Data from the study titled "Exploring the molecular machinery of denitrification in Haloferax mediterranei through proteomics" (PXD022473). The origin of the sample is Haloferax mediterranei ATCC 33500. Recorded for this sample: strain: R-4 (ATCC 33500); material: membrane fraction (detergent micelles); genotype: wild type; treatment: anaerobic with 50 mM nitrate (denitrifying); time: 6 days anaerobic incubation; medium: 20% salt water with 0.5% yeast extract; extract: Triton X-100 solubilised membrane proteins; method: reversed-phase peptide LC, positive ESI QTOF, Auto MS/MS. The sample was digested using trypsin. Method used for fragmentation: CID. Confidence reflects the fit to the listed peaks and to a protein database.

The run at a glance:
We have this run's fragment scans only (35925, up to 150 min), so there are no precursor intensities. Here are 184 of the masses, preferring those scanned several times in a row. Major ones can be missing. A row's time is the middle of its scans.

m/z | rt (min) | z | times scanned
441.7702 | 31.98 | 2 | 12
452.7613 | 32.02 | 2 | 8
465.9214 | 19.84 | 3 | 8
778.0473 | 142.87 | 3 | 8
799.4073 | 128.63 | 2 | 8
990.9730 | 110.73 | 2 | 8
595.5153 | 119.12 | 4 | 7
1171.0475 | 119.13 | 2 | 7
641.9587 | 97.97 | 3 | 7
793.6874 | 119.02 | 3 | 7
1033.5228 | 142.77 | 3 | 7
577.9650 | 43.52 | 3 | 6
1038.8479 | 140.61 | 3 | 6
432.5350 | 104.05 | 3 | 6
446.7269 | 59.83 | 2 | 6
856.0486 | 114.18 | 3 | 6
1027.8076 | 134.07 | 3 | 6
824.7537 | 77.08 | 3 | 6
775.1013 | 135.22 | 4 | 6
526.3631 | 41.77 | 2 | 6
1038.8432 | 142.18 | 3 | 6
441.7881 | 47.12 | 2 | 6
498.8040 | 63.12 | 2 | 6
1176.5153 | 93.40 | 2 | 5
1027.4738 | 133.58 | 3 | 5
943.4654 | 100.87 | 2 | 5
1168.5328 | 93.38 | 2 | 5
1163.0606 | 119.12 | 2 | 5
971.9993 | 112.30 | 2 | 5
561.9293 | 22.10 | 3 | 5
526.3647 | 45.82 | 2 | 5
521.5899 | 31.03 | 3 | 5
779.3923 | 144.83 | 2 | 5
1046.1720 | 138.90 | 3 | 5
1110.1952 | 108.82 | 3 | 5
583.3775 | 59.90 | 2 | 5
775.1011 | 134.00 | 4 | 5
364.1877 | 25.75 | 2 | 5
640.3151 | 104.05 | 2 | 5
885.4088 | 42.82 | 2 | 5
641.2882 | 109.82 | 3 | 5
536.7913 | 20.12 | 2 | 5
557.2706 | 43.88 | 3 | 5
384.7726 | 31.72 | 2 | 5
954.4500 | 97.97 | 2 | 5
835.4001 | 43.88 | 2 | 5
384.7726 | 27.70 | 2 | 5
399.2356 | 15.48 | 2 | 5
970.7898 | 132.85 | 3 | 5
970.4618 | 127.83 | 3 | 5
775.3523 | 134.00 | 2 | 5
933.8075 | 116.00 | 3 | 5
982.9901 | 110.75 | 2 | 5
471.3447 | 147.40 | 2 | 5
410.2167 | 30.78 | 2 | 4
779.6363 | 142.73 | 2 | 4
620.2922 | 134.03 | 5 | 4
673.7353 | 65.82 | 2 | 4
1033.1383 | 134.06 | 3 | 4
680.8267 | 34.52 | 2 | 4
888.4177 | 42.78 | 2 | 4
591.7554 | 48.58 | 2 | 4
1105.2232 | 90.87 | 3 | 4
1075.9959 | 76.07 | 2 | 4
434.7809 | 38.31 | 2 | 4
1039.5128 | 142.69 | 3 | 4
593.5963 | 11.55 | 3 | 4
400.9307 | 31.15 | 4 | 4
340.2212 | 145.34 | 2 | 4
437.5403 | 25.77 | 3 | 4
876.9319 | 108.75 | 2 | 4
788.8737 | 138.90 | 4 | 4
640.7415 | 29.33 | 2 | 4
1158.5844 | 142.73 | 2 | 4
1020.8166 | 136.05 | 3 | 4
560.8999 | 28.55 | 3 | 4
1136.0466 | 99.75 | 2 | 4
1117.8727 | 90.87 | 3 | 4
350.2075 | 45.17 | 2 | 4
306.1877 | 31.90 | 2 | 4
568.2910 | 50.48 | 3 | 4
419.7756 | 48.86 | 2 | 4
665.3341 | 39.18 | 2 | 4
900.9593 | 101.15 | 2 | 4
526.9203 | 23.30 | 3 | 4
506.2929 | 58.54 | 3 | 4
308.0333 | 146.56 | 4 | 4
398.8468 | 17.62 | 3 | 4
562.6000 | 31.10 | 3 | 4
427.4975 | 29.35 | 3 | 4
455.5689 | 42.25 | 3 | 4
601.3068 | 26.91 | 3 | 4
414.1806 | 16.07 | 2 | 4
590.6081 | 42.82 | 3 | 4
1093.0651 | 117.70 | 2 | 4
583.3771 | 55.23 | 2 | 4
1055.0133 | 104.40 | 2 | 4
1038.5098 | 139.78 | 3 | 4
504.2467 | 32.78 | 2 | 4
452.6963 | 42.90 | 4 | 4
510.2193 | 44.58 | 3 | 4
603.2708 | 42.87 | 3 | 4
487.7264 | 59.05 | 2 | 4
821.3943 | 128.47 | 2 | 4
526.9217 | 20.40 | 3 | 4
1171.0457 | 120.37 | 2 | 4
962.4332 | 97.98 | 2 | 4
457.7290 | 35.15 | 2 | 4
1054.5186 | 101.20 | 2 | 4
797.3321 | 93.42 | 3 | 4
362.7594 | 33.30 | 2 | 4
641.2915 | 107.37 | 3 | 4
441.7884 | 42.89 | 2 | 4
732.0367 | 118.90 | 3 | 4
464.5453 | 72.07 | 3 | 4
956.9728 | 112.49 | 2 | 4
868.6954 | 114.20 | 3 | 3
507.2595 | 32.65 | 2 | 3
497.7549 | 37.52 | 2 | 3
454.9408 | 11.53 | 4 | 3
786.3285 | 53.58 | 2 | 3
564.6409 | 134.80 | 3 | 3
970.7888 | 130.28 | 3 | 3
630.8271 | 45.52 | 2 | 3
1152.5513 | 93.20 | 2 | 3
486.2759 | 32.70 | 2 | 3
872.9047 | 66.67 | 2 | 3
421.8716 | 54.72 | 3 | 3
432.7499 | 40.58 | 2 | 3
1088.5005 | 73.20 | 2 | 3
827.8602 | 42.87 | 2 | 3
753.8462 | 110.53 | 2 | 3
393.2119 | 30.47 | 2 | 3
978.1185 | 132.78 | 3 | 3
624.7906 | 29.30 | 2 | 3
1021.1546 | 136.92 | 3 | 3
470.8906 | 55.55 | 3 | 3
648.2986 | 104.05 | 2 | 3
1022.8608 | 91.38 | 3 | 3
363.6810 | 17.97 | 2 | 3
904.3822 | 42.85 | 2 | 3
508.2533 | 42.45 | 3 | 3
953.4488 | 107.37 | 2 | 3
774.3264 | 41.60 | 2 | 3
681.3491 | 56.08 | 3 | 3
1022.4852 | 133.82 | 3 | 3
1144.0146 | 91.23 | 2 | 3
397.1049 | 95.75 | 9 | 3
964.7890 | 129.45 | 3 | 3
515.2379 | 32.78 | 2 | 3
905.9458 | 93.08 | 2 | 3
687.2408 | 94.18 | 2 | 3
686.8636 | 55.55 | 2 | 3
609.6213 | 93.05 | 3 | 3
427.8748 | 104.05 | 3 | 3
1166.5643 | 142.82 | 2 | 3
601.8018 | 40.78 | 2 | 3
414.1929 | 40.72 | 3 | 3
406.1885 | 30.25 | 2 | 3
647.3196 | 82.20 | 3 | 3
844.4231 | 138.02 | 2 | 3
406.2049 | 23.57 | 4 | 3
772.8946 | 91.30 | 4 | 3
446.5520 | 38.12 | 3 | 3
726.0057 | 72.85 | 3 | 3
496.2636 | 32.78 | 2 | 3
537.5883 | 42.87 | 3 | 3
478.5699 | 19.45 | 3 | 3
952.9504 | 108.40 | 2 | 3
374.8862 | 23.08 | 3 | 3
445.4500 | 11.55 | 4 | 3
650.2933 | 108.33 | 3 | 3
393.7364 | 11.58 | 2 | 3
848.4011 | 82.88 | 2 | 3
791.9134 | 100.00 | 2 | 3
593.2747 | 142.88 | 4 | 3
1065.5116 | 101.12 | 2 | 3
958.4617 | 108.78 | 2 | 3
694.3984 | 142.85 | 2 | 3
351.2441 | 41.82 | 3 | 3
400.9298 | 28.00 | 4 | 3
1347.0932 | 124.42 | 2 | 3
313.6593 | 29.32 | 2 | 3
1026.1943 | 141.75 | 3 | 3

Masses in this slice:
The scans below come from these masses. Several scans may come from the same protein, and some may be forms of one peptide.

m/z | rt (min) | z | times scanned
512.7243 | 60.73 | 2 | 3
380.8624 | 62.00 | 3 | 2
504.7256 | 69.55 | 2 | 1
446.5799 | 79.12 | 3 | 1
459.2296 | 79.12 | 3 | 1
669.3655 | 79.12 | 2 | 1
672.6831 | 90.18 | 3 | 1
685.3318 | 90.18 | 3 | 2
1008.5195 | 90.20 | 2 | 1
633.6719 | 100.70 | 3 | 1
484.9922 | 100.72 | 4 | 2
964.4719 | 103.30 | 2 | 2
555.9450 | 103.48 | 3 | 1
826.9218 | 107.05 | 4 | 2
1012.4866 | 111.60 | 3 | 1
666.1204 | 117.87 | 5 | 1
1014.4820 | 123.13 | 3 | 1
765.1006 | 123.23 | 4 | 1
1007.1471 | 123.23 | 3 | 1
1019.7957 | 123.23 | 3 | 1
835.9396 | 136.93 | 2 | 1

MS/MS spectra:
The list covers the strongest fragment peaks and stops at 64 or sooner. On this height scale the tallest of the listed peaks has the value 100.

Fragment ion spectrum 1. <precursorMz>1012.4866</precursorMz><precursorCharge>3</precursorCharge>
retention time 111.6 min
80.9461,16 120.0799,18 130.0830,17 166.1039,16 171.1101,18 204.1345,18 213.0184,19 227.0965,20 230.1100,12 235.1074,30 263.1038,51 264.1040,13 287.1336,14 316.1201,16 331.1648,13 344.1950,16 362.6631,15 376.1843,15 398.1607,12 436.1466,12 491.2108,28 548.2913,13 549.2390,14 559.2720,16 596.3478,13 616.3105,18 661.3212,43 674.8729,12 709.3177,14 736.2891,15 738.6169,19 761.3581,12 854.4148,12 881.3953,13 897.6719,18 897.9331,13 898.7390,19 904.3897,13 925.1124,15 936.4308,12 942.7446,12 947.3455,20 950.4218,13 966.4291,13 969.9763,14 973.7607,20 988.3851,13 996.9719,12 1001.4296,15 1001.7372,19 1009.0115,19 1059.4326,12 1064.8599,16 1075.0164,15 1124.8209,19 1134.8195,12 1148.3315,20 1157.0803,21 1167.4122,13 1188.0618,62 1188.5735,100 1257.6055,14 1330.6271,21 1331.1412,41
Peak assignments:
1075.0164,y18^2
1188.0618,y20^2 +PE
1330.6271,y23^2 +DGL
925.1124,y24^3 +L
263.1038,b2 +DF
376.1843,b3 +L
491.2108,b4 +D
661.3212,b6 +GL
235.1074,a2
120.0799,F immonium
1188.5735,y20^2 M+1
Peptide candidates:
- DFLDGLPEALEEYHDM[+15.9949]ITSNEILQAR (60%)
- anything else (40%)
From: NADH dehydrogenase, subunit CD (Ubiquinone) (nuoCD, I3R386), if the peptide is right

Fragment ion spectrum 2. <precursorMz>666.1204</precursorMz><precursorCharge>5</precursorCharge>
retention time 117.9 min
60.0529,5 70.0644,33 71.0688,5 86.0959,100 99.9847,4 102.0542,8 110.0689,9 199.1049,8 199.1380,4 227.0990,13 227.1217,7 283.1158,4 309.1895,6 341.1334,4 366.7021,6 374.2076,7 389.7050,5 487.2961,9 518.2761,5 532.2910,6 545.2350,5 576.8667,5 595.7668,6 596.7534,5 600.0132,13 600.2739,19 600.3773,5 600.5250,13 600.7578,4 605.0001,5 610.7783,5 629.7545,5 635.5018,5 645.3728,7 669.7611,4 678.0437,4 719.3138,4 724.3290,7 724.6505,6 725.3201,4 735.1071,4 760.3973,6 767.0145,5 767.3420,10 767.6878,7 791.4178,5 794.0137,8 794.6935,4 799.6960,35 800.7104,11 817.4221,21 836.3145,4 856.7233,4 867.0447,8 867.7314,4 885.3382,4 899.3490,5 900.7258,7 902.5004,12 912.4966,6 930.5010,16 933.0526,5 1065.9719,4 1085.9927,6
Peak assignments:
374.2076,y3 +QAR
487.2961,y4 +L
600.3773,y5 +I
1085.9927,y18^2
724.3290,y18^3
767.3420,y19^3 +E
532.2910,b4
645.3728,b5 +L
760.3973,b6 +D
817.4221,b7 +G
930.5010,b8 +L
799.6960,b20^3
912.4966,b8-18
70.0644,P immonium
86.0959,L/I immonium
102.0542,E immonium
110.0689,H immonium
71.0688,P immonium M+1
Peptide candidates:
- IRDFLDGLPEALEEYHDMITSNEILQAR with a calcium ion in place of two protons (+37.947 Da) (unlocalised) (40%)
- anything else (60%)
From: NADH dehydrogenase, subunit CD (Ubiquinone) (nuoCD, I3R386), if the peptide is right

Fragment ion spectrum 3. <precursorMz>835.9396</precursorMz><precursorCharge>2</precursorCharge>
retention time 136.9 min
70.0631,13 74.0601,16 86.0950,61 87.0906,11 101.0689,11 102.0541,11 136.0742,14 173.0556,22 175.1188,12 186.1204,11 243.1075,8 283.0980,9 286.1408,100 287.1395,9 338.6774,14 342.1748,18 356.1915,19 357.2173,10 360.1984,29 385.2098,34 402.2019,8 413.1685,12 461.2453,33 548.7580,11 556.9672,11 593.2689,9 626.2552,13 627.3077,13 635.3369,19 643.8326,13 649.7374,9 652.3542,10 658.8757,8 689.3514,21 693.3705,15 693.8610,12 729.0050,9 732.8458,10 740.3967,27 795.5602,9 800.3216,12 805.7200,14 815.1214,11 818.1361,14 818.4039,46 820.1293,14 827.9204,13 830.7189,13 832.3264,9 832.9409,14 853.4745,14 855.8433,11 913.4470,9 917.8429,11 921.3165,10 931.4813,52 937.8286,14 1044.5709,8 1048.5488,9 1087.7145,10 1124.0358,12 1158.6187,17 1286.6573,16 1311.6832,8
Peak assignments:
175.1188,y1 +R
360.1984,y3 +GQ
461.2453,y4 +T
689.3514,y6 +DL
818.4039,y7 +E
931.4813,y8 +L
1044.5709,y9 +I
1158.6187,y10 +N
1286.6573,y11 +Q
643.8326,y11^2
693.3705,y12^2 +V
173.0556,b1 +[+43.0058]-E
286.1408,b2 +I
385.2098,b3 +V
627.3077,b5 +QN
740.3967,b6 +I
853.4745,b7 +L
1311.6832,b11
635.3369,y11-17^2
357.2173,a3
243.1075,internal QN
342.1748,internal VQN
356.1915,internal QNI
74.0601,T immonium
86.0950,L/I immonium
102.0541,E immonium
Peptide candidates:
- [+43.0058]-EIVQNILEDLTGQR (65%)
- [+43.0058]-ELVQNILEDLTGQR (25%)
From: NADH dehydrogenase, subunit CD (Ubiquinone) (nuoCD, I3R386)

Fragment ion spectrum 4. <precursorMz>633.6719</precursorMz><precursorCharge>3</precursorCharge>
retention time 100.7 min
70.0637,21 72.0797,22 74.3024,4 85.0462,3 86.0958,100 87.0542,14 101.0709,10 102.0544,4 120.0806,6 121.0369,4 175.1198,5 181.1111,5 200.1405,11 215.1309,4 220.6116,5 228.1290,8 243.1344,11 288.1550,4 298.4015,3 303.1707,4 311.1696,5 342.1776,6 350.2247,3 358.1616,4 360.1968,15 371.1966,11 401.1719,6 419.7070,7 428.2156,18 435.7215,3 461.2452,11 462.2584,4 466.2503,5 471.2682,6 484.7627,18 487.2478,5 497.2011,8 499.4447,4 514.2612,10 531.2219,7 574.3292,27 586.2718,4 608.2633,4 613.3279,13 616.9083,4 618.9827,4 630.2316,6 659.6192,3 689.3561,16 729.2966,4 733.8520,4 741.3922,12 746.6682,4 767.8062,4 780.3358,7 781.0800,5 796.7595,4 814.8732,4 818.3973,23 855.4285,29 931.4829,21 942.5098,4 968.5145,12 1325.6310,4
Peak assignments:
175.1198,y1 +R
360.1968,y3 +GQ
461.2452,y4 +T
574.3292,y5 +L
689.3561,y6 +D
818.3973,y7 +E
931.4829,y8 +L
514.2612,b4
613.3279,b5 +V
741.3922,b6 +Q
371.1966,b6^2
855.4285,b7 +N
428.2156,b7^2
968.5145,b8 +I
484.7627,b8^2
419.7070,b7-17^2
243.1344,internal EI
342.1776,internal VQN
358.1616,internal LED
72.0797,V immonium
86.0958,L/I immonium
87.0542,N immonium
101.0709,Q immonium
102.0544,E immonium
Peptide candidates:
- DREIVQNILEDLTGQR (60%)
- DRELVQNILEDLTGQR (35%)
From: NADH dehydrogenase, subunit CD (Ubiquinone) (nuoCD, I3R386)

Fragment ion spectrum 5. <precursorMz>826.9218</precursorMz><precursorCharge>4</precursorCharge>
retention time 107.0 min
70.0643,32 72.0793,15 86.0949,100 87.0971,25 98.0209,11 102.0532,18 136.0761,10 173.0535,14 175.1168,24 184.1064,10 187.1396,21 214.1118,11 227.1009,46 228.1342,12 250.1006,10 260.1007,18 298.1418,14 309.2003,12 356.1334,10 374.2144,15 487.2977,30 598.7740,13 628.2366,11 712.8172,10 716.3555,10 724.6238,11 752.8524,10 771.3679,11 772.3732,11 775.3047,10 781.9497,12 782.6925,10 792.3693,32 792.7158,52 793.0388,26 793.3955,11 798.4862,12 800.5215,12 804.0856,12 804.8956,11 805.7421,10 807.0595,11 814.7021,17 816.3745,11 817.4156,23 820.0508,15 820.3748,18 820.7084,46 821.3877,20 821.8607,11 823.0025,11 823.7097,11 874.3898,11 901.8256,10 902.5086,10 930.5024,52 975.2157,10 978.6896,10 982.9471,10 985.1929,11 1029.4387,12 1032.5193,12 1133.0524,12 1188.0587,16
Peak assignments:
175.1168,y1 +R
374.2144,y3 +QA
487.2977,y4 +L
772.3732,y13^2
982.9471,y16^2 +EEY
817.4156,b7
930.5024,b8 +L
1188.0587,b20^2
792.3693,b20^3
821.3877,b21^3 +S
184.1064,b3-18^2
902.5086,a8
70.0643,P immonium
86.0949,L/I immonium
102.0532,E immonium
136.0761,Y immonium
Peptide candidates:
- IRDFLDGLPEALEEYHDM[+15.9949]ITSNEILQAR (90%)
From: NADH dehydrogenase, subunit CD (Ubiquinone) (nuoCD, I3R386)

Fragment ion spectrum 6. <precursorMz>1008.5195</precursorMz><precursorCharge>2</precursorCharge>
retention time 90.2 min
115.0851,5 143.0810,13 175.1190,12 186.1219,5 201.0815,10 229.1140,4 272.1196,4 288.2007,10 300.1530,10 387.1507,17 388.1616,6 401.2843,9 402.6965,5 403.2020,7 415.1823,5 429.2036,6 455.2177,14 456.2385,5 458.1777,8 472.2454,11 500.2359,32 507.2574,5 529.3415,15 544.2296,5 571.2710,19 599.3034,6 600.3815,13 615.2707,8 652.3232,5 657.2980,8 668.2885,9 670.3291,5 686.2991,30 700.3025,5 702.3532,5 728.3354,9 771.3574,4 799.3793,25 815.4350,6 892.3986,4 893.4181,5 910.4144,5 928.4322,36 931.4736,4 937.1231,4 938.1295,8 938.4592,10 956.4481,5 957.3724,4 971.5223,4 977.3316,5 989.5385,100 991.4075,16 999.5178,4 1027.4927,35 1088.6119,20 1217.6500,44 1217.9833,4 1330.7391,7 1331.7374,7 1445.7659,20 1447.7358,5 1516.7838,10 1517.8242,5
Peak assignments:
175.1190,y1 +R
288.2007,y2 +I
401.2843,y3 +I
529.3415,y4 +Q
600.3815,y5 +A
989.5385,y8 +PEY
1088.6119,y9 +V
1217.6500,y10 +E
1330.7391,y11 +I
1445.7659,y12 +D
1516.7838,y13 +A
815.4350,y14^2 +L
143.0810,b2 +AA
272.1196,b3 +E
387.1507,b4 +D
500.2359,b5 +L
571.2710,b6 +A
686.2991,b7 +D
799.3793,b8 +I
928.4322,b9 +E
1027.4927,b10 +V
971.5223,y8-18
668.2885,b7-18
910.4144,b9-18
115.0851,a2
999.5178,precursor-18^2
300.1530,internal DLA
415.1823,internal DLAD
1331.7374,y11 M+1
Peptide candidates:
- AAEDLADIEVPEYAQIIR (99%)
From: NADH dehydrogenase, subunit CD (Ubiquinone) (nuoCD, I3R386)

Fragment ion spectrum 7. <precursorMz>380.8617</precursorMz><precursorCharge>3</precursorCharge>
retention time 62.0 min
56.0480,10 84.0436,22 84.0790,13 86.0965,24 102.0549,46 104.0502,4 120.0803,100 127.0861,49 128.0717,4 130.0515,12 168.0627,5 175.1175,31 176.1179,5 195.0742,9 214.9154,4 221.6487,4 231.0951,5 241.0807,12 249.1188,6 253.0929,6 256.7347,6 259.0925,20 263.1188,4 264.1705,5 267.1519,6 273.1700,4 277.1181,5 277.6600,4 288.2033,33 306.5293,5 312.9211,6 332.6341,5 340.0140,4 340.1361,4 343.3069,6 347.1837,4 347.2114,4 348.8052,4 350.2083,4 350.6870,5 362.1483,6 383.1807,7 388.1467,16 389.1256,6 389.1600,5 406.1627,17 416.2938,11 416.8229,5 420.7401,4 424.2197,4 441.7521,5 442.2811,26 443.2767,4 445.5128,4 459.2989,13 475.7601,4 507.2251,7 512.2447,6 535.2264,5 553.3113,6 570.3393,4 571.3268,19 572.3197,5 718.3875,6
Peak assignments:
175.1175,y1 +R
288.2033,y2 +I
459.2989,y3 +K[+43.0058]
441.7521,y6^2 +FFE
259.0925,b2 +EE
406.1627,b3 +F
442.2811,y3-17
570.3393,y4-18
571.3268,y4-17
718.3875,y5-17
241.0807,b2-18
388.1467,b3-18
535.2264,b4-18
102.0549,a1
231.0951,a2
277.1181,internal EF
84.0436,E-18 immonium
86.0965,L/I immonium
120.0803,F immonium
Peptide candidates:
- EEFFEK[+43.0058]IR (90%)
From: NADH dehydrogenase, subunit CD (Ubiquinone) (nuoCD, I3R386)

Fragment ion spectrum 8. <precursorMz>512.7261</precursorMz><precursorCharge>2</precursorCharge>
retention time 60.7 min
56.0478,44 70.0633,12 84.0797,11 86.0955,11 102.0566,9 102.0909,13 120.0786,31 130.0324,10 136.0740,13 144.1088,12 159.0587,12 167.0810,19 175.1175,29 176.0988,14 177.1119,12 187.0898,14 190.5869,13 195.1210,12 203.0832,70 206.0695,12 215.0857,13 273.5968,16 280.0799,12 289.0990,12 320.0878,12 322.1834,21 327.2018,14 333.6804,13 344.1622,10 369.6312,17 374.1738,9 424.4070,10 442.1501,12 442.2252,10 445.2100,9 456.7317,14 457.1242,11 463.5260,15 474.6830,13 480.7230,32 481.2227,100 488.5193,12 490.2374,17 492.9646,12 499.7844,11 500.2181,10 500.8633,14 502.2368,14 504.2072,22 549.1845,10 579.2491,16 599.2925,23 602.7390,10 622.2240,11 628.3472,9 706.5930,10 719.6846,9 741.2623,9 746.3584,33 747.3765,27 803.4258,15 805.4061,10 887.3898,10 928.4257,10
Peak assignments:
175.1175,y1 +R
322.1834,y2 +F
599.2925,y4 +NY
746.3584,y5 +F
215.0857,b2-64
480.7230,precursor-64^2
504.2072,precursor-17^2
120.0786,F immonium
136.0740,Y immonium
Peptide candidates:
- M[+15.9949]MFNYFR (75%)
- MM[+15.9949]FNYFR (20%)
From: NADH dehydrogenase, subunit CD (Ubiquinone) (nuoCD, I3R386)

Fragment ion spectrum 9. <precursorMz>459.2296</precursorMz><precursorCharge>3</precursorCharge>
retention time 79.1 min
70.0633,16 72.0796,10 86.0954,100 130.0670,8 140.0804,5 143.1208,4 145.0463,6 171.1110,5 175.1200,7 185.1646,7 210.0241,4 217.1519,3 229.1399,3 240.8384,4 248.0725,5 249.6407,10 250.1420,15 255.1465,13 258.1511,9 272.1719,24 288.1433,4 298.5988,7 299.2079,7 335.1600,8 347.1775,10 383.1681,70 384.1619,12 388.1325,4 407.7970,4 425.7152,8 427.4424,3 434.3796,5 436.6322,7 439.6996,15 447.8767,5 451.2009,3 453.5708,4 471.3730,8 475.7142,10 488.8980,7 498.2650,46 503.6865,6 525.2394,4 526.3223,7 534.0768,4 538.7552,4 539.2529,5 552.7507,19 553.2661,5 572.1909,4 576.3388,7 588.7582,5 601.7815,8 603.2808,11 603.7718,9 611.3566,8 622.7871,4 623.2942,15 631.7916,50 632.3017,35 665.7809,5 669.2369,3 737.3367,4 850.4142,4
Peak assignments:
175.1200,y1 +R
272.1719,y2 +P
498.2650,y4 +PE
249.6407,y4^2
611.3566,y5 +L
475.7142,y7^2 +WD[+37.9469]
525.2394,y8^2 +V
603.2808,y10^2 +GV
631.7916,y11^2 +G
171.1110,b2 +LG
255.1465,y2-17
622.7871,y11-18^2
623.2942,y11-17^2
70.0633,P immonium
72.0796,V immonium
86.0954,L/I immonium
Peptide candidates:
- LGGVVWDLPEPR with a calcium ion in place of two protons (+37.947 Da) (unlocalised) (90%)
From: NADH dehydrogenase, subunit CD (Ubiquinone) (nuoCD, I3R386)

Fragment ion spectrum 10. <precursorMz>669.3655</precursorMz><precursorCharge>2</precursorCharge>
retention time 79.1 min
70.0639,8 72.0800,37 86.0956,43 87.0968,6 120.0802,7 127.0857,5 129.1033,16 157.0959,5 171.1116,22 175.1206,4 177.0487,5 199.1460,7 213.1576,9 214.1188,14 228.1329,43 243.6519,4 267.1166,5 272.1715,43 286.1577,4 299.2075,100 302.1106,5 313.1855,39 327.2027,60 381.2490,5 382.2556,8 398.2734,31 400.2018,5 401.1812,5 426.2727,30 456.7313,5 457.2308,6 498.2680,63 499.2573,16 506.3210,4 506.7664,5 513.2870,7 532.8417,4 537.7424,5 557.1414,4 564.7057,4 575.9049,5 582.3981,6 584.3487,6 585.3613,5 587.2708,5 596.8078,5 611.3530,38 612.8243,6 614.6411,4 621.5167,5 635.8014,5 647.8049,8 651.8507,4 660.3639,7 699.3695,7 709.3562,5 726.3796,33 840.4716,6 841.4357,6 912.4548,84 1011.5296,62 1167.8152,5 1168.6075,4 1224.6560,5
Compared with scan 9, the neutral mass is about 37.95 Da lighter. Shared peaks include that scan's b2, y1, y2, y4 and y5. Shifted by that mass, divided by the ion's charge: that scan's y7^2 to 456.7313, y11^2 to 612.8243.
Peak assignments:
175.1206,y1 +R
272.1715,y2 +P
498.2680,y4 +PE
611.3530,y5 +L
726.3796,y6 +D
912.4548,y7 +W
456.7313,y7^2
1011.5296,y8 +V
1224.6560,y11 +GGV
612.8243,y11^2
171.1116,b2 +LG
228.1329,b3 +G
327.2027,b4 +V
426.2727,b5 +V
840.4716,b8 +WDL
709.3562,b7-18
299.2075,a4
660.3639,precursor-18^2
129.1033,internal GV-28
157.0959,internal GV
199.1460,internal VV
214.1188,internal GGV
286.1577,internal VW
313.1855,internal GGVV
401.1812,internal VWD
70.0639,P immonium
72.0800,V immonium
86.0956,L/I immonium
457.2308,y7^2 M+1
Peptide candidates:
- LGGVVWDLPEPR (99%)
From: NADH dehydrogenase, subunit CD (Ubiquinone) (nuoCD, I3R386)

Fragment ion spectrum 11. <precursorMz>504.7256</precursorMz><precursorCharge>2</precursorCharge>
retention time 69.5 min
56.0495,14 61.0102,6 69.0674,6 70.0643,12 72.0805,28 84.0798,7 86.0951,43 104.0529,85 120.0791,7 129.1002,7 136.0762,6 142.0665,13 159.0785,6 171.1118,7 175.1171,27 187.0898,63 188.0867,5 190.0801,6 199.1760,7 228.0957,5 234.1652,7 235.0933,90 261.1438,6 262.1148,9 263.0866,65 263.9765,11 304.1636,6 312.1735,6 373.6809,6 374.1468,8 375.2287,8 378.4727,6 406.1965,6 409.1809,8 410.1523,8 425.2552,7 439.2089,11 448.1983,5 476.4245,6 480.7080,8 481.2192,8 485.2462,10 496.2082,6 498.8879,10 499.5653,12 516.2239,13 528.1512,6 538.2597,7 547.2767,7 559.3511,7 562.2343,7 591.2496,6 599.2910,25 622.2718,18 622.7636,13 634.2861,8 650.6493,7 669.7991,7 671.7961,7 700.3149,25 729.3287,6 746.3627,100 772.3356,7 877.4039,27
Peak assignments:
175.1171,y1 +R
485.2462,y3 +YF
599.2910,y4 +N
746.3627,y5 +F
373.6809,y5^2
877.4039,y6 +M
439.2089,y6^2
263.0866,b2 +MM
410.1523,b3 +F
729.3287,y5-17
235.0933,a2
496.2082,precursor-17^2
262.1148,internal FN
104.0529,M immonium
120.0791,F immonium
136.0762,Y immonium
Peptide candidates:
- MMFNYFR (95%)
From: NADH dehydrogenase, subunit CD (Ubiquinone) (nuoCD, I3R386)

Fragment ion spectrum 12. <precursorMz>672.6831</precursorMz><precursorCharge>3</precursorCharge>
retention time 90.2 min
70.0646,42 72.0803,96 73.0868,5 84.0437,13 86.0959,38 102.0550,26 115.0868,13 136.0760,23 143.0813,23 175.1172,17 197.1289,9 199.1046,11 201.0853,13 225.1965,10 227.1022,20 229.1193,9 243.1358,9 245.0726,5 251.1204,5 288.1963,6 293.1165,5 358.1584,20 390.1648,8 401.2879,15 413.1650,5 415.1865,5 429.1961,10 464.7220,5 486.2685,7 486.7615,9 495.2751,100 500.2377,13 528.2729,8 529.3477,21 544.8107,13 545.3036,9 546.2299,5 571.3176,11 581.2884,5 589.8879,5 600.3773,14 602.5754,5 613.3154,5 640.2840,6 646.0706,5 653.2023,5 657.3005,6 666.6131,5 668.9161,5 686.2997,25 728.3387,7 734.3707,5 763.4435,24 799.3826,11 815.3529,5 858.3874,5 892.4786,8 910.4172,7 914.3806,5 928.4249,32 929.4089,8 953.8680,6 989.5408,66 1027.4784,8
Same neutral mass as scan 6, in a different charge state and at about the same time. The peaks in common include that scan's b8, b9, b10, y1, y3, y4, y5 and y8.
Peak assignments:
175.1172,y1 +R
401.2879,y3 +II
529.3477,y4 +Q
600.3773,y5 +A
763.4435,y6 +Y
892.4786,y7 +E
989.5408,y8 +P
495.2751,y8^2
544.8107,y9^2 +V
143.0813,b2 +AA
500.2377,b5 +EDL
686.2997,b7 +AD
799.3826,b8 +I
928.4249,b9 +E
1027.4784,b10 +V
486.2685,y8-18^2
486.7615,y8-17^2
910.4172,b9-18
115.0868,a2
197.1289,internal VP
201.0853,internal AE
227.1022,internal PE
229.1193,internal DL
243.1358,internal IE
358.1584,internal EDL
390.1648,internal PEY
429.1961,internal AEDL
70.0646,P immonium
72.0803,V immonium
84.0437,E-18 immonium
86.0959,L/I immonium
102.0550,E immonium
136.0760,Y immonium
Peptide candidates:
- AAEDLADIEVPEYAQIIR (99%)
From: NADH dehydrogenase, subunit CD (Ubiquinone) (nuoCD, I3R386)

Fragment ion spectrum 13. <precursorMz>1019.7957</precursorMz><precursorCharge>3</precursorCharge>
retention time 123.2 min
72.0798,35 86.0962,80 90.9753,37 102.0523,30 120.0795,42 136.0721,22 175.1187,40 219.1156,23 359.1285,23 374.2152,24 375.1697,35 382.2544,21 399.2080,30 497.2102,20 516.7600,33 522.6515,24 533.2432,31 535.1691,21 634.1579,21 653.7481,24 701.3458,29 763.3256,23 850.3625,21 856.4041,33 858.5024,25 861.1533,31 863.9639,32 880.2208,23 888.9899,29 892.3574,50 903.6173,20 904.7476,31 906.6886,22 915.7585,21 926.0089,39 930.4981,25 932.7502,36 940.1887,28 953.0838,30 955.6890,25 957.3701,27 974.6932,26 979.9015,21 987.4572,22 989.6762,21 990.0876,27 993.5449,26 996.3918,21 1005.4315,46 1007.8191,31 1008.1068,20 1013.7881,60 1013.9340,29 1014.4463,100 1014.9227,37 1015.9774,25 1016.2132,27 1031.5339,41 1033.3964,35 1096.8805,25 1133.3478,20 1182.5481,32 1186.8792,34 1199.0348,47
Peak assignments:
175.1187,y1 +R
374.2152,y3 +QA
930.4981,y8
1031.5339,y9 +T
1199.0348,y20^2
996.3918,b9
957.3701,b16^2
1013.9340,b17^2 +I
1013.7881,precursor-18^3
86.0962,L/I immonium
120.0795,F immonium
Peptide candidates:
- DFLDGLPEALEEYHDMITSNEILQAR with a calcium ion in place of two protons (+37.947 Da); the site is not settled (40%)
- anything else (60%)
From: NADH dehydrogenase, subunit CD (Ubiquinone) (nuoCD, I3R386), if the peptide is right

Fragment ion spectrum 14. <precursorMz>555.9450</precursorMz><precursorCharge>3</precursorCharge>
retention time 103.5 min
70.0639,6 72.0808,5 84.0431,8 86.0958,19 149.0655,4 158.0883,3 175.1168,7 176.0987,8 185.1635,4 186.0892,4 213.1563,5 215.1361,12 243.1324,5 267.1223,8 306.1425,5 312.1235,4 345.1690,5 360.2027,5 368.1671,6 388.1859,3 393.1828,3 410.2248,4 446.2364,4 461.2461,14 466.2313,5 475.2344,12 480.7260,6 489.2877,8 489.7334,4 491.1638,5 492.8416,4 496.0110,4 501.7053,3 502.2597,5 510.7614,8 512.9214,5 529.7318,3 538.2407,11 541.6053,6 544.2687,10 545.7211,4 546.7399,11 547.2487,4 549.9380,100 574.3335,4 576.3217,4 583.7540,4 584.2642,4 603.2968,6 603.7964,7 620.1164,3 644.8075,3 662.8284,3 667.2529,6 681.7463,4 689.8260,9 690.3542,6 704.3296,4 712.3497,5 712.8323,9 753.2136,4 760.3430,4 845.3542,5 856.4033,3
Peak assignments: no ion series assigned
Peptide candidates: not identified

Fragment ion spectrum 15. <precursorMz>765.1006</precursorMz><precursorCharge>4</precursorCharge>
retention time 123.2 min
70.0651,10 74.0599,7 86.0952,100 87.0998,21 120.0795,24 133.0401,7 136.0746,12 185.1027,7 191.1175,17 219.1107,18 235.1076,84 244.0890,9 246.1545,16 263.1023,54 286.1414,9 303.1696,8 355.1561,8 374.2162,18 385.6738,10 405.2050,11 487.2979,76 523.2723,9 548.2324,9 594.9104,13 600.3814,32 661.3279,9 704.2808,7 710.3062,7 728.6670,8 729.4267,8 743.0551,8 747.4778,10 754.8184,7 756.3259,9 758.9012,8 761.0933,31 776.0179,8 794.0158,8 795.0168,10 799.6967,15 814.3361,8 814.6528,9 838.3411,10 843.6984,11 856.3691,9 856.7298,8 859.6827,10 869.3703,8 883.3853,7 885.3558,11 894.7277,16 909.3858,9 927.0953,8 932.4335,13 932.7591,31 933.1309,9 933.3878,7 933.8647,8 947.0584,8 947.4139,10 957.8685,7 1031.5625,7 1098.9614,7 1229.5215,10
Peak assignments:
246.1545,y2 +AR
374.2162,y3 +Q
487.2979,y4 +L
600.3814,y5 +I
729.4267,y6 +E
1031.5625,y9 +TSN
799.6967,y20^3
894.7277,y23^3 +DGL
932.4335,y24^3 +L
263.1023,b2 +DF
548.2324,b5 +LDG
661.3279,b6 +L
1229.5215,b21^2
1098.9614,b19-18^2
235.1076,a2
286.1414,internal LDG
70.0651,P immonium
74.0599,T immonium
86.0952,L/I immonium
120.0795,F immonium
136.0746,Y immonium
87.0998,L/I immonium M+1
Peptide candidates:
- DFLDGLPEALEEYHDMITSNEILQAR and a calcium ion in place of two protons (+37.947 Da), position not fixed by the fragments (40%)
- anything else (60%)
From: NADH dehydrogenase, subunit CD (Ubiquinone) (nuoCD, I3R386), if the peptide is right

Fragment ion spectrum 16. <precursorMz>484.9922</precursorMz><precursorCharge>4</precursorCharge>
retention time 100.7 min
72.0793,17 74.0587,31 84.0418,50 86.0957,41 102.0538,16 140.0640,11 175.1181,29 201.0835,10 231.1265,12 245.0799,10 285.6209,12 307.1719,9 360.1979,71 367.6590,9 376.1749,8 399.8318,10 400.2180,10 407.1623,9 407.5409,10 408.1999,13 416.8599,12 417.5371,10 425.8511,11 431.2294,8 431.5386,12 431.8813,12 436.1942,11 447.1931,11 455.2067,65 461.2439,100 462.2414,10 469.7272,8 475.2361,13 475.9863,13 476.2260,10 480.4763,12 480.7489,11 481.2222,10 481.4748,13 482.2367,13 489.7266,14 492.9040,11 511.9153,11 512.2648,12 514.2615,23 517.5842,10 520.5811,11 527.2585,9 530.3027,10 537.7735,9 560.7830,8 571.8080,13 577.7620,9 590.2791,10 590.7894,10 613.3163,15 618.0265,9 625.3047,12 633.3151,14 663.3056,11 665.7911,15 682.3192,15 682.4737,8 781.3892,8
Peak assignments:
175.1181,y1 +R
360.1979,y3 +GQ
461.2439,y4 +T
231.1265,y4^2
514.2615,b4
307.1719,b5^2 +V
682.3192,b11^2
590.2791,y10-17^2
400.2180,internal LTGQ
72.0793,V immonium
74.0587,T immonium
86.0957,L/I immonium
102.0538,E immonium
Peptide candidates:
- DREIVQNILEDLTGQR with a calcium ion in place of two protons (+37.947 Da) (unlocalised) (30%)
- DRELVQNILEDLTGQR and a calcium ion in place of two protons (+37.947 Da), position not fixed by the fragments (10%)
- anything else (60%)
From: NADH dehydrogenase, subunit CD (Ubiquinone) (nuoCD, I3R386), if the peptide is right

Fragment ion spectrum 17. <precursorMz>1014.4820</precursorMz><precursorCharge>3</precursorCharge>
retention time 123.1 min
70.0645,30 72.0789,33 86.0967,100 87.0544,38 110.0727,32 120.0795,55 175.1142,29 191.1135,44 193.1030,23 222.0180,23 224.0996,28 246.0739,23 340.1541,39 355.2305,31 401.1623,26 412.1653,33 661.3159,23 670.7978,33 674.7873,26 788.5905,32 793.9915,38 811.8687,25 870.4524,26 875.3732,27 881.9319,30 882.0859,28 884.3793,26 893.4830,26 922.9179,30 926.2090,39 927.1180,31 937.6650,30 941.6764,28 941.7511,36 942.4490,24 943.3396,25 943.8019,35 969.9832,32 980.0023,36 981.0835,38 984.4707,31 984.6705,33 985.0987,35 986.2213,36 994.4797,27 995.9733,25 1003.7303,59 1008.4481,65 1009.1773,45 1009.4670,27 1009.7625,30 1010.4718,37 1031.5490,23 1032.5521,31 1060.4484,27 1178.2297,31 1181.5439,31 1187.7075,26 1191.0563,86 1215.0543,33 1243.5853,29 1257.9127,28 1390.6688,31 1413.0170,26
Peak assignments:
1031.5490,y9
1191.0563,y20^2
927.1180,y24^3
661.3159,b6
70.0645,P immonium
86.0967,L/I immonium
87.0544,N immonium
110.0727,H immonium
120.0795,F immonium
Peptide candidates:
- DFLDGLPEALEEYHDMITSNEILQAR, carrying a sodium ion in place of a proton (+21.982 Da) at an undetermined site (40%)
- anything else (60%)
From: NADH dehydrogenase, subunit CD (Ubiquinone) (nuoCD, I3R386), if the peptide is right

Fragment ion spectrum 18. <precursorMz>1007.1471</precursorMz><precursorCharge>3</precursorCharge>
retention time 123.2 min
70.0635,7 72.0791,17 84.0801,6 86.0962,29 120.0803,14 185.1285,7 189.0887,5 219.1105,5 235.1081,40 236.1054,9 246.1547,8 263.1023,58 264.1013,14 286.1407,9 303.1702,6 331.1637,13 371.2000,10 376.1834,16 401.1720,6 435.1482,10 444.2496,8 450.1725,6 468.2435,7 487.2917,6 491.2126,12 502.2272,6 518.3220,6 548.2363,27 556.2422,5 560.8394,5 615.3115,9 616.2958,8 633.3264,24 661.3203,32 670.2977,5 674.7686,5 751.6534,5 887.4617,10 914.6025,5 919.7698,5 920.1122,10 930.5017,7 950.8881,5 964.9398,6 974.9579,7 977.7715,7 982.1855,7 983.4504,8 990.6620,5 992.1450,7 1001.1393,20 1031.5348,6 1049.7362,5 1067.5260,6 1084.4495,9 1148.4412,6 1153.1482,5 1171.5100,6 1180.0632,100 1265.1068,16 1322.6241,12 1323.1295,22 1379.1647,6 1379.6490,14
Peak assignments:
246.1547,y2 +AR
487.2917,y4 +LQ
930.5017,y8
1031.5348,y9 +T
974.9579,y16^2
1180.0632,y20^2
1265.1068,y22^2 +GL
1322.6241,y23^2 +D
1379.1647,y24^2 +L
263.1023,b2 +DF
376.1834,b3 +L
491.2126,b4 +D
548.2363,b5 +G
661.3203,b6 +L
235.1081,a2
633.3264,a6
1001.1393,precursor-18^3
185.1285,internal AL
286.1407,internal LDG
70.0635,P immonium
86.0962,L/I immonium
120.0803,F immonium
1323.1295,y23^2 M+1
Peptide candidates:
- DFLDGLPEALEEYHDMITSNEILQAR (90%)
From: NADH dehydrogenase, subunit CD (Ubiquinone) (nuoCD, I3R386)

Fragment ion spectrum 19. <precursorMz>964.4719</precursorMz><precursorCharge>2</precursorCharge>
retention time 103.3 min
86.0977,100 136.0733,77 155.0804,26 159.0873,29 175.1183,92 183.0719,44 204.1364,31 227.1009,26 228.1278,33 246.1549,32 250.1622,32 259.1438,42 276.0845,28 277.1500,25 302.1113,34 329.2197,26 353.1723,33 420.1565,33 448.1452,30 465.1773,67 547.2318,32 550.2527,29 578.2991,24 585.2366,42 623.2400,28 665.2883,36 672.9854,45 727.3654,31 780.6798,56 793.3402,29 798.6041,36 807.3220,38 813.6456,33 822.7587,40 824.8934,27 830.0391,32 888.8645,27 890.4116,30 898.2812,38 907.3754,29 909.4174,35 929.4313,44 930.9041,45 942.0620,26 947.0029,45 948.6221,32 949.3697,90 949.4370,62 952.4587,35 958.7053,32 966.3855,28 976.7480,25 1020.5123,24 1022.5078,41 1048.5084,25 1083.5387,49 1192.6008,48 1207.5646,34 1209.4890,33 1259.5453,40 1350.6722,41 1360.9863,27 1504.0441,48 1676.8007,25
Peak assignments:
175.1183,y1 +R
246.1549,y2 +A
909.4174,y7
1022.5078,y8 +L
1192.6008,y10 +GL
1350.6722,y12 +SA
302.1113,b2 +WD
465.1773,b3 +Y
665.2883,b5 +IS
793.3402,b7 +AG
86.0977,L/I immonium
136.0733,Y immonium
Peptide candidates:
- WDYISAGLLNEWAYAR (99%)
From: NADH dehydrogenase, subunit CD (Ubiquinone) (nuoCD, I3R386)

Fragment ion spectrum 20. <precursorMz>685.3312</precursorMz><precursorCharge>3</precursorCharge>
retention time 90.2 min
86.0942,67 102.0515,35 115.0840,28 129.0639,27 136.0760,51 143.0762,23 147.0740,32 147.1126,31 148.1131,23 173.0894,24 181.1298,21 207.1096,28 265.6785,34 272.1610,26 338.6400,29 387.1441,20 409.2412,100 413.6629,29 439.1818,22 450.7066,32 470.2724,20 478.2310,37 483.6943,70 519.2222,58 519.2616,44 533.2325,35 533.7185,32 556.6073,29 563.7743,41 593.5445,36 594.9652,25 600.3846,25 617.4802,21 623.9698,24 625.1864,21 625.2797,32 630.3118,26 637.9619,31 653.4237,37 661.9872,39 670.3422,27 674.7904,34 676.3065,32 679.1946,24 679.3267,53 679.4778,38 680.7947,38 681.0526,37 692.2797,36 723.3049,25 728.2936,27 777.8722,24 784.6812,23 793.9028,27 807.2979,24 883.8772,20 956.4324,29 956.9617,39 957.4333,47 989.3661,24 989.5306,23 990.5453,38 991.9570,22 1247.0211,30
Peak assignments:
600.3846,y5
989.5306,y8 +PEY
777.8722,y13^2
956.4324,y16^2 +EDL
637.9619,y16^3
991.9570,y17^2 +A
387.1441,b4
115.0840,a2
679.3267,precursor-18^3
86.0942,L/I immonium
136.0760,Y immonium
Peptide candidates:
- AAEDLADIEVPEYAQIIR and a calcium ion in place of two protons (+37.947 Da), position not fixed by the fragments (40%)
- anything else (60%)
From: NADH dehydrogenase, subunit CD (Ubiquinone) (nuoCD, I3R386), if the peptide is right

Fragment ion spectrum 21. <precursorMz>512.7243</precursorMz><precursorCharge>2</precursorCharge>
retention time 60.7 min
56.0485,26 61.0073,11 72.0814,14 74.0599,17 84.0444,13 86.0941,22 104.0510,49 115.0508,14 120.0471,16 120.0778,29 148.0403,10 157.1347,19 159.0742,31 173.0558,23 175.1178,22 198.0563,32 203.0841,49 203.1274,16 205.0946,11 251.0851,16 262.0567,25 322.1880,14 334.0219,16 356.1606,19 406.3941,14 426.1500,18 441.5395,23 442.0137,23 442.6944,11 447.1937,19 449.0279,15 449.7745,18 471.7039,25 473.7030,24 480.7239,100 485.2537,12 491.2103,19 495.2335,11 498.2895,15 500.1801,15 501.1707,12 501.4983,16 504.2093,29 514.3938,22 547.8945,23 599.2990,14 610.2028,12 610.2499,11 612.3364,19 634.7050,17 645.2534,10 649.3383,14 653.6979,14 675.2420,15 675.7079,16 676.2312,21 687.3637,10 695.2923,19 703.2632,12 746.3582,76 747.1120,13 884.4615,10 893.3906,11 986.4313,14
Against scan 11, the neutral mass is about 16.00 Da heavier. The peaks in common include that scan's y1, y3, y4 and y5. Moved by the same mass: that scan's b3 to 426.1500, y6 to 893.3906.
Peak assignments:
175.1178,y1 +R
322.1880,y2 +F
485.2537,y3 +Y
599.2990,y4 +N
746.3582,y5 +F
893.3906,y6 +M[+15.9949]
447.1937,y6^2
426.1500,b3 +MM[+15.9949]F
703.2632,b5 +NY
251.0851,a2
480.7239,precursor-64^2
504.2093,precursor-17^2
104.0510,M immonium
Peptide candidates:
- MM[+15.9949]FNYFR (95%)
- M[+15.9949]MFNYFR (5%)
From: NADH dehydrogenase, subunit CD (Ubiquinone) (nuoCD, I3R386)

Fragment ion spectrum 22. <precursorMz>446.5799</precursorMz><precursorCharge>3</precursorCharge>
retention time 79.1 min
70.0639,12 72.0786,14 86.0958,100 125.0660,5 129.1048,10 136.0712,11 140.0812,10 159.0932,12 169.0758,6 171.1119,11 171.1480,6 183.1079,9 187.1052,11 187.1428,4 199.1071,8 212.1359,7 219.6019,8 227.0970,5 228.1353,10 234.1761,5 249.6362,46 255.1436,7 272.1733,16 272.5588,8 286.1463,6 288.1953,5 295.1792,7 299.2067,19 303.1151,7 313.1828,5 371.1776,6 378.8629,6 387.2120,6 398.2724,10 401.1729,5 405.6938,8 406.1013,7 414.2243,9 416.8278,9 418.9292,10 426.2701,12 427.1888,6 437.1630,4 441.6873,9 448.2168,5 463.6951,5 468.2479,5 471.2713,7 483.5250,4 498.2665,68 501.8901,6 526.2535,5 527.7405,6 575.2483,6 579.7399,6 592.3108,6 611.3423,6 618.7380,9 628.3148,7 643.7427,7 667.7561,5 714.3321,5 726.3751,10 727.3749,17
Same neutral mass as scan 10, in a different charge state and at about the same time. Recurring here: scan 10's b2, b3, b5, y2, y4, y5 and y6.
Peak assignments:
272.1733,y2 +PR
498.2665,y4 +PE
249.6362,y4^2
611.3423,y5 +L
726.3751,y6 +D
171.1119,b2 +LG
228.1353,b3 +G
426.2701,b5 +VV
727.3749,b7 +WD
255.1436,y2-17
448.2168,y7-17^2
398.2724,a5
70.0639,P immonium
72.0786,V immonium
86.0958,L/I immonium
159.0932,W immonium
Peptide candidates:
- LGGVVWDLPEPR (99%)
From: NADH dehydrogenase, subunit CD (Ubiquinone) (nuoCD, I3R386)

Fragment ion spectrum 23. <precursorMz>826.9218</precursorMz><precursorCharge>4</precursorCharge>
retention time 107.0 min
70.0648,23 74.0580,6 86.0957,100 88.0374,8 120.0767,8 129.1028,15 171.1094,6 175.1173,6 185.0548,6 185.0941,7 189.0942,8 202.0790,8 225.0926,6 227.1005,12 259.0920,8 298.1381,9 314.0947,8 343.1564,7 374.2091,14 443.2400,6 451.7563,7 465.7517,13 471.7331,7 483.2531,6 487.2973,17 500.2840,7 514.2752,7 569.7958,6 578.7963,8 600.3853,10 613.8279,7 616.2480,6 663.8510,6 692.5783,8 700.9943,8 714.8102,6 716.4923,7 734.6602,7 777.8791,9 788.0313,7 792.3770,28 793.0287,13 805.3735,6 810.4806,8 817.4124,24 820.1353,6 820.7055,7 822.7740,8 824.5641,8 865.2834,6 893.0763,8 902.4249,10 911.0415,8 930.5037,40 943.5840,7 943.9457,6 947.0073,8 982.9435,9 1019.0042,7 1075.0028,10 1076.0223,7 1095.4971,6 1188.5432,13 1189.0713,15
The same precursor as scan 5 and at about the same time. Recurring here: scan 5's b7, b8, b20^3, y1, y3, y4 and y16^2.
Peak assignments:
175.1173,y1 +R
374.2091,y3 +QA
487.2973,y4 +L
600.3853,y5 +I
982.9435,y16^2
1075.0028,y18^2 +AL
817.4124,b7
930.5037,b8 +L
465.7517,b8^2
514.2752,b9^2 +P
578.7963,b10^2 +E
792.3770,b20^3
902.4249,b23^3 +SNE
569.7958,b10-18^2
171.1094,internal GL
202.0790,internal SN
227.1005,internal PE
259.0920,internal EE
298.1381,internal PEA
70.0648,P immonium
74.0580,T immonium
86.0957,L/I immonium
88.0374,D immonium
120.0767,F immonium
Peptide candidates:
- IRDFLDGLPEALEEYHDM[+15.9949]ITSNEILQAR (90%)
From: NADH dehydrogenase, subunit CD (Ubiquinone) (nuoCD, I3R386)

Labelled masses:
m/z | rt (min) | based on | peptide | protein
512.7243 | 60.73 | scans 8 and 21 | MM[+15.9949]FNYFR (site uncertain) | nuoCD
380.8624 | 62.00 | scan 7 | EEFFEK[+43.0058]IR | nuoCD
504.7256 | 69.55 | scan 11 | MMFNYFR | nuoCD
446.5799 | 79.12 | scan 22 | LGGVVWDLPEPR | nuoCD
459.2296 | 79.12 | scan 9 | LGGVVWDLPEPR, carrying a calcium ion in place of two protons (+37.947 Da) at an undetermined site | nuoCD
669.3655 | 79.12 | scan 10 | LGGVVWDLPEPR | nuoCD
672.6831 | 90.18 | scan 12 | AAEDLADIEVPEYAQIIR | nuoCD
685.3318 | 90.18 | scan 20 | AAEDLADIEVPEYAQIIR and a calcium ion in place of two protons (+37.947 Da), position not fixed by the fragments (only a guess) | nuoCD, if the peptide is right
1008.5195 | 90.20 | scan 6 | AAEDLADIEVPEYAQIIR | nuoCD
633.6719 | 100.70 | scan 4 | DREIVQNILEDLTGQR (I or L uncertain) | nuoCD
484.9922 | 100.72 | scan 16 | DREIVQNILEDLTGQR + a calcium ion in place of two protons (+37.947 Da) (site open) (only a guess) | nuoCD, if the peptide is right
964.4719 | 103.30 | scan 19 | WDYISAGLLNEWAYAR | nuoCD
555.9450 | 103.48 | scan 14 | unassigned | -
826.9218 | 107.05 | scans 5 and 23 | IRDFLDGLPEALEEYHDM[+15.9949]ITSNEILQAR | nuoCD
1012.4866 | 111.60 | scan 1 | DFLDGLPEALEEYHDM[+15.9949]ITSNEILQAR (uncertain) | nuoCD, if the peptide is right
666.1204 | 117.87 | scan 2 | IRDFLDGLPEALEEYHDMITSNEILQAR with a calcium ion in place of two protons (+37.947 Da); the site is not settled (only a guess) | nuoCD, if the peptide is right
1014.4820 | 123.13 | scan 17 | DFLDGLPEALEEYHDMITSNEILQAR with a sodium ion in place of a proton (+21.982 Da); the site is not settled (only a guess) | nuoCD, if the peptide is right
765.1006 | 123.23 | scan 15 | DFLDGLPEALEEYHDMITSNEILQAR and a calcium ion in place of two protons (+37.947 Da), position not fixed by the fragments (only a guess) | nuoCD, if the peptide is right
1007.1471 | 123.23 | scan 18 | DFLDGLPEALEEYHDMITSNEILQAR | nuoCD
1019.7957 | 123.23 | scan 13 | DFLDGLPEALEEYHDMITSNEILQAR plus a calcium ion in place of two protons (+37.947 Da), site not determined (only a guess) | nuoCD, if the peptide is right
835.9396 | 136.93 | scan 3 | [+43.0058]-EIVQNILEDLTGQR (I or L uncertain) | nuoCD

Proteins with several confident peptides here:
- Scans 3, 4, 5, 6, 7, 8, 9, 10, 11, 12, 18, 19, 21, 22 and 23: 9 peptides of NADH dehydrogenase, subunit CD (Ubiquinone) (nuoCD, I3R386). These scans cover residues 246-279 and 316-384 of its 557 residues. Scans 1, 2, 13, 15, 16, 17 and 20 may belong here too.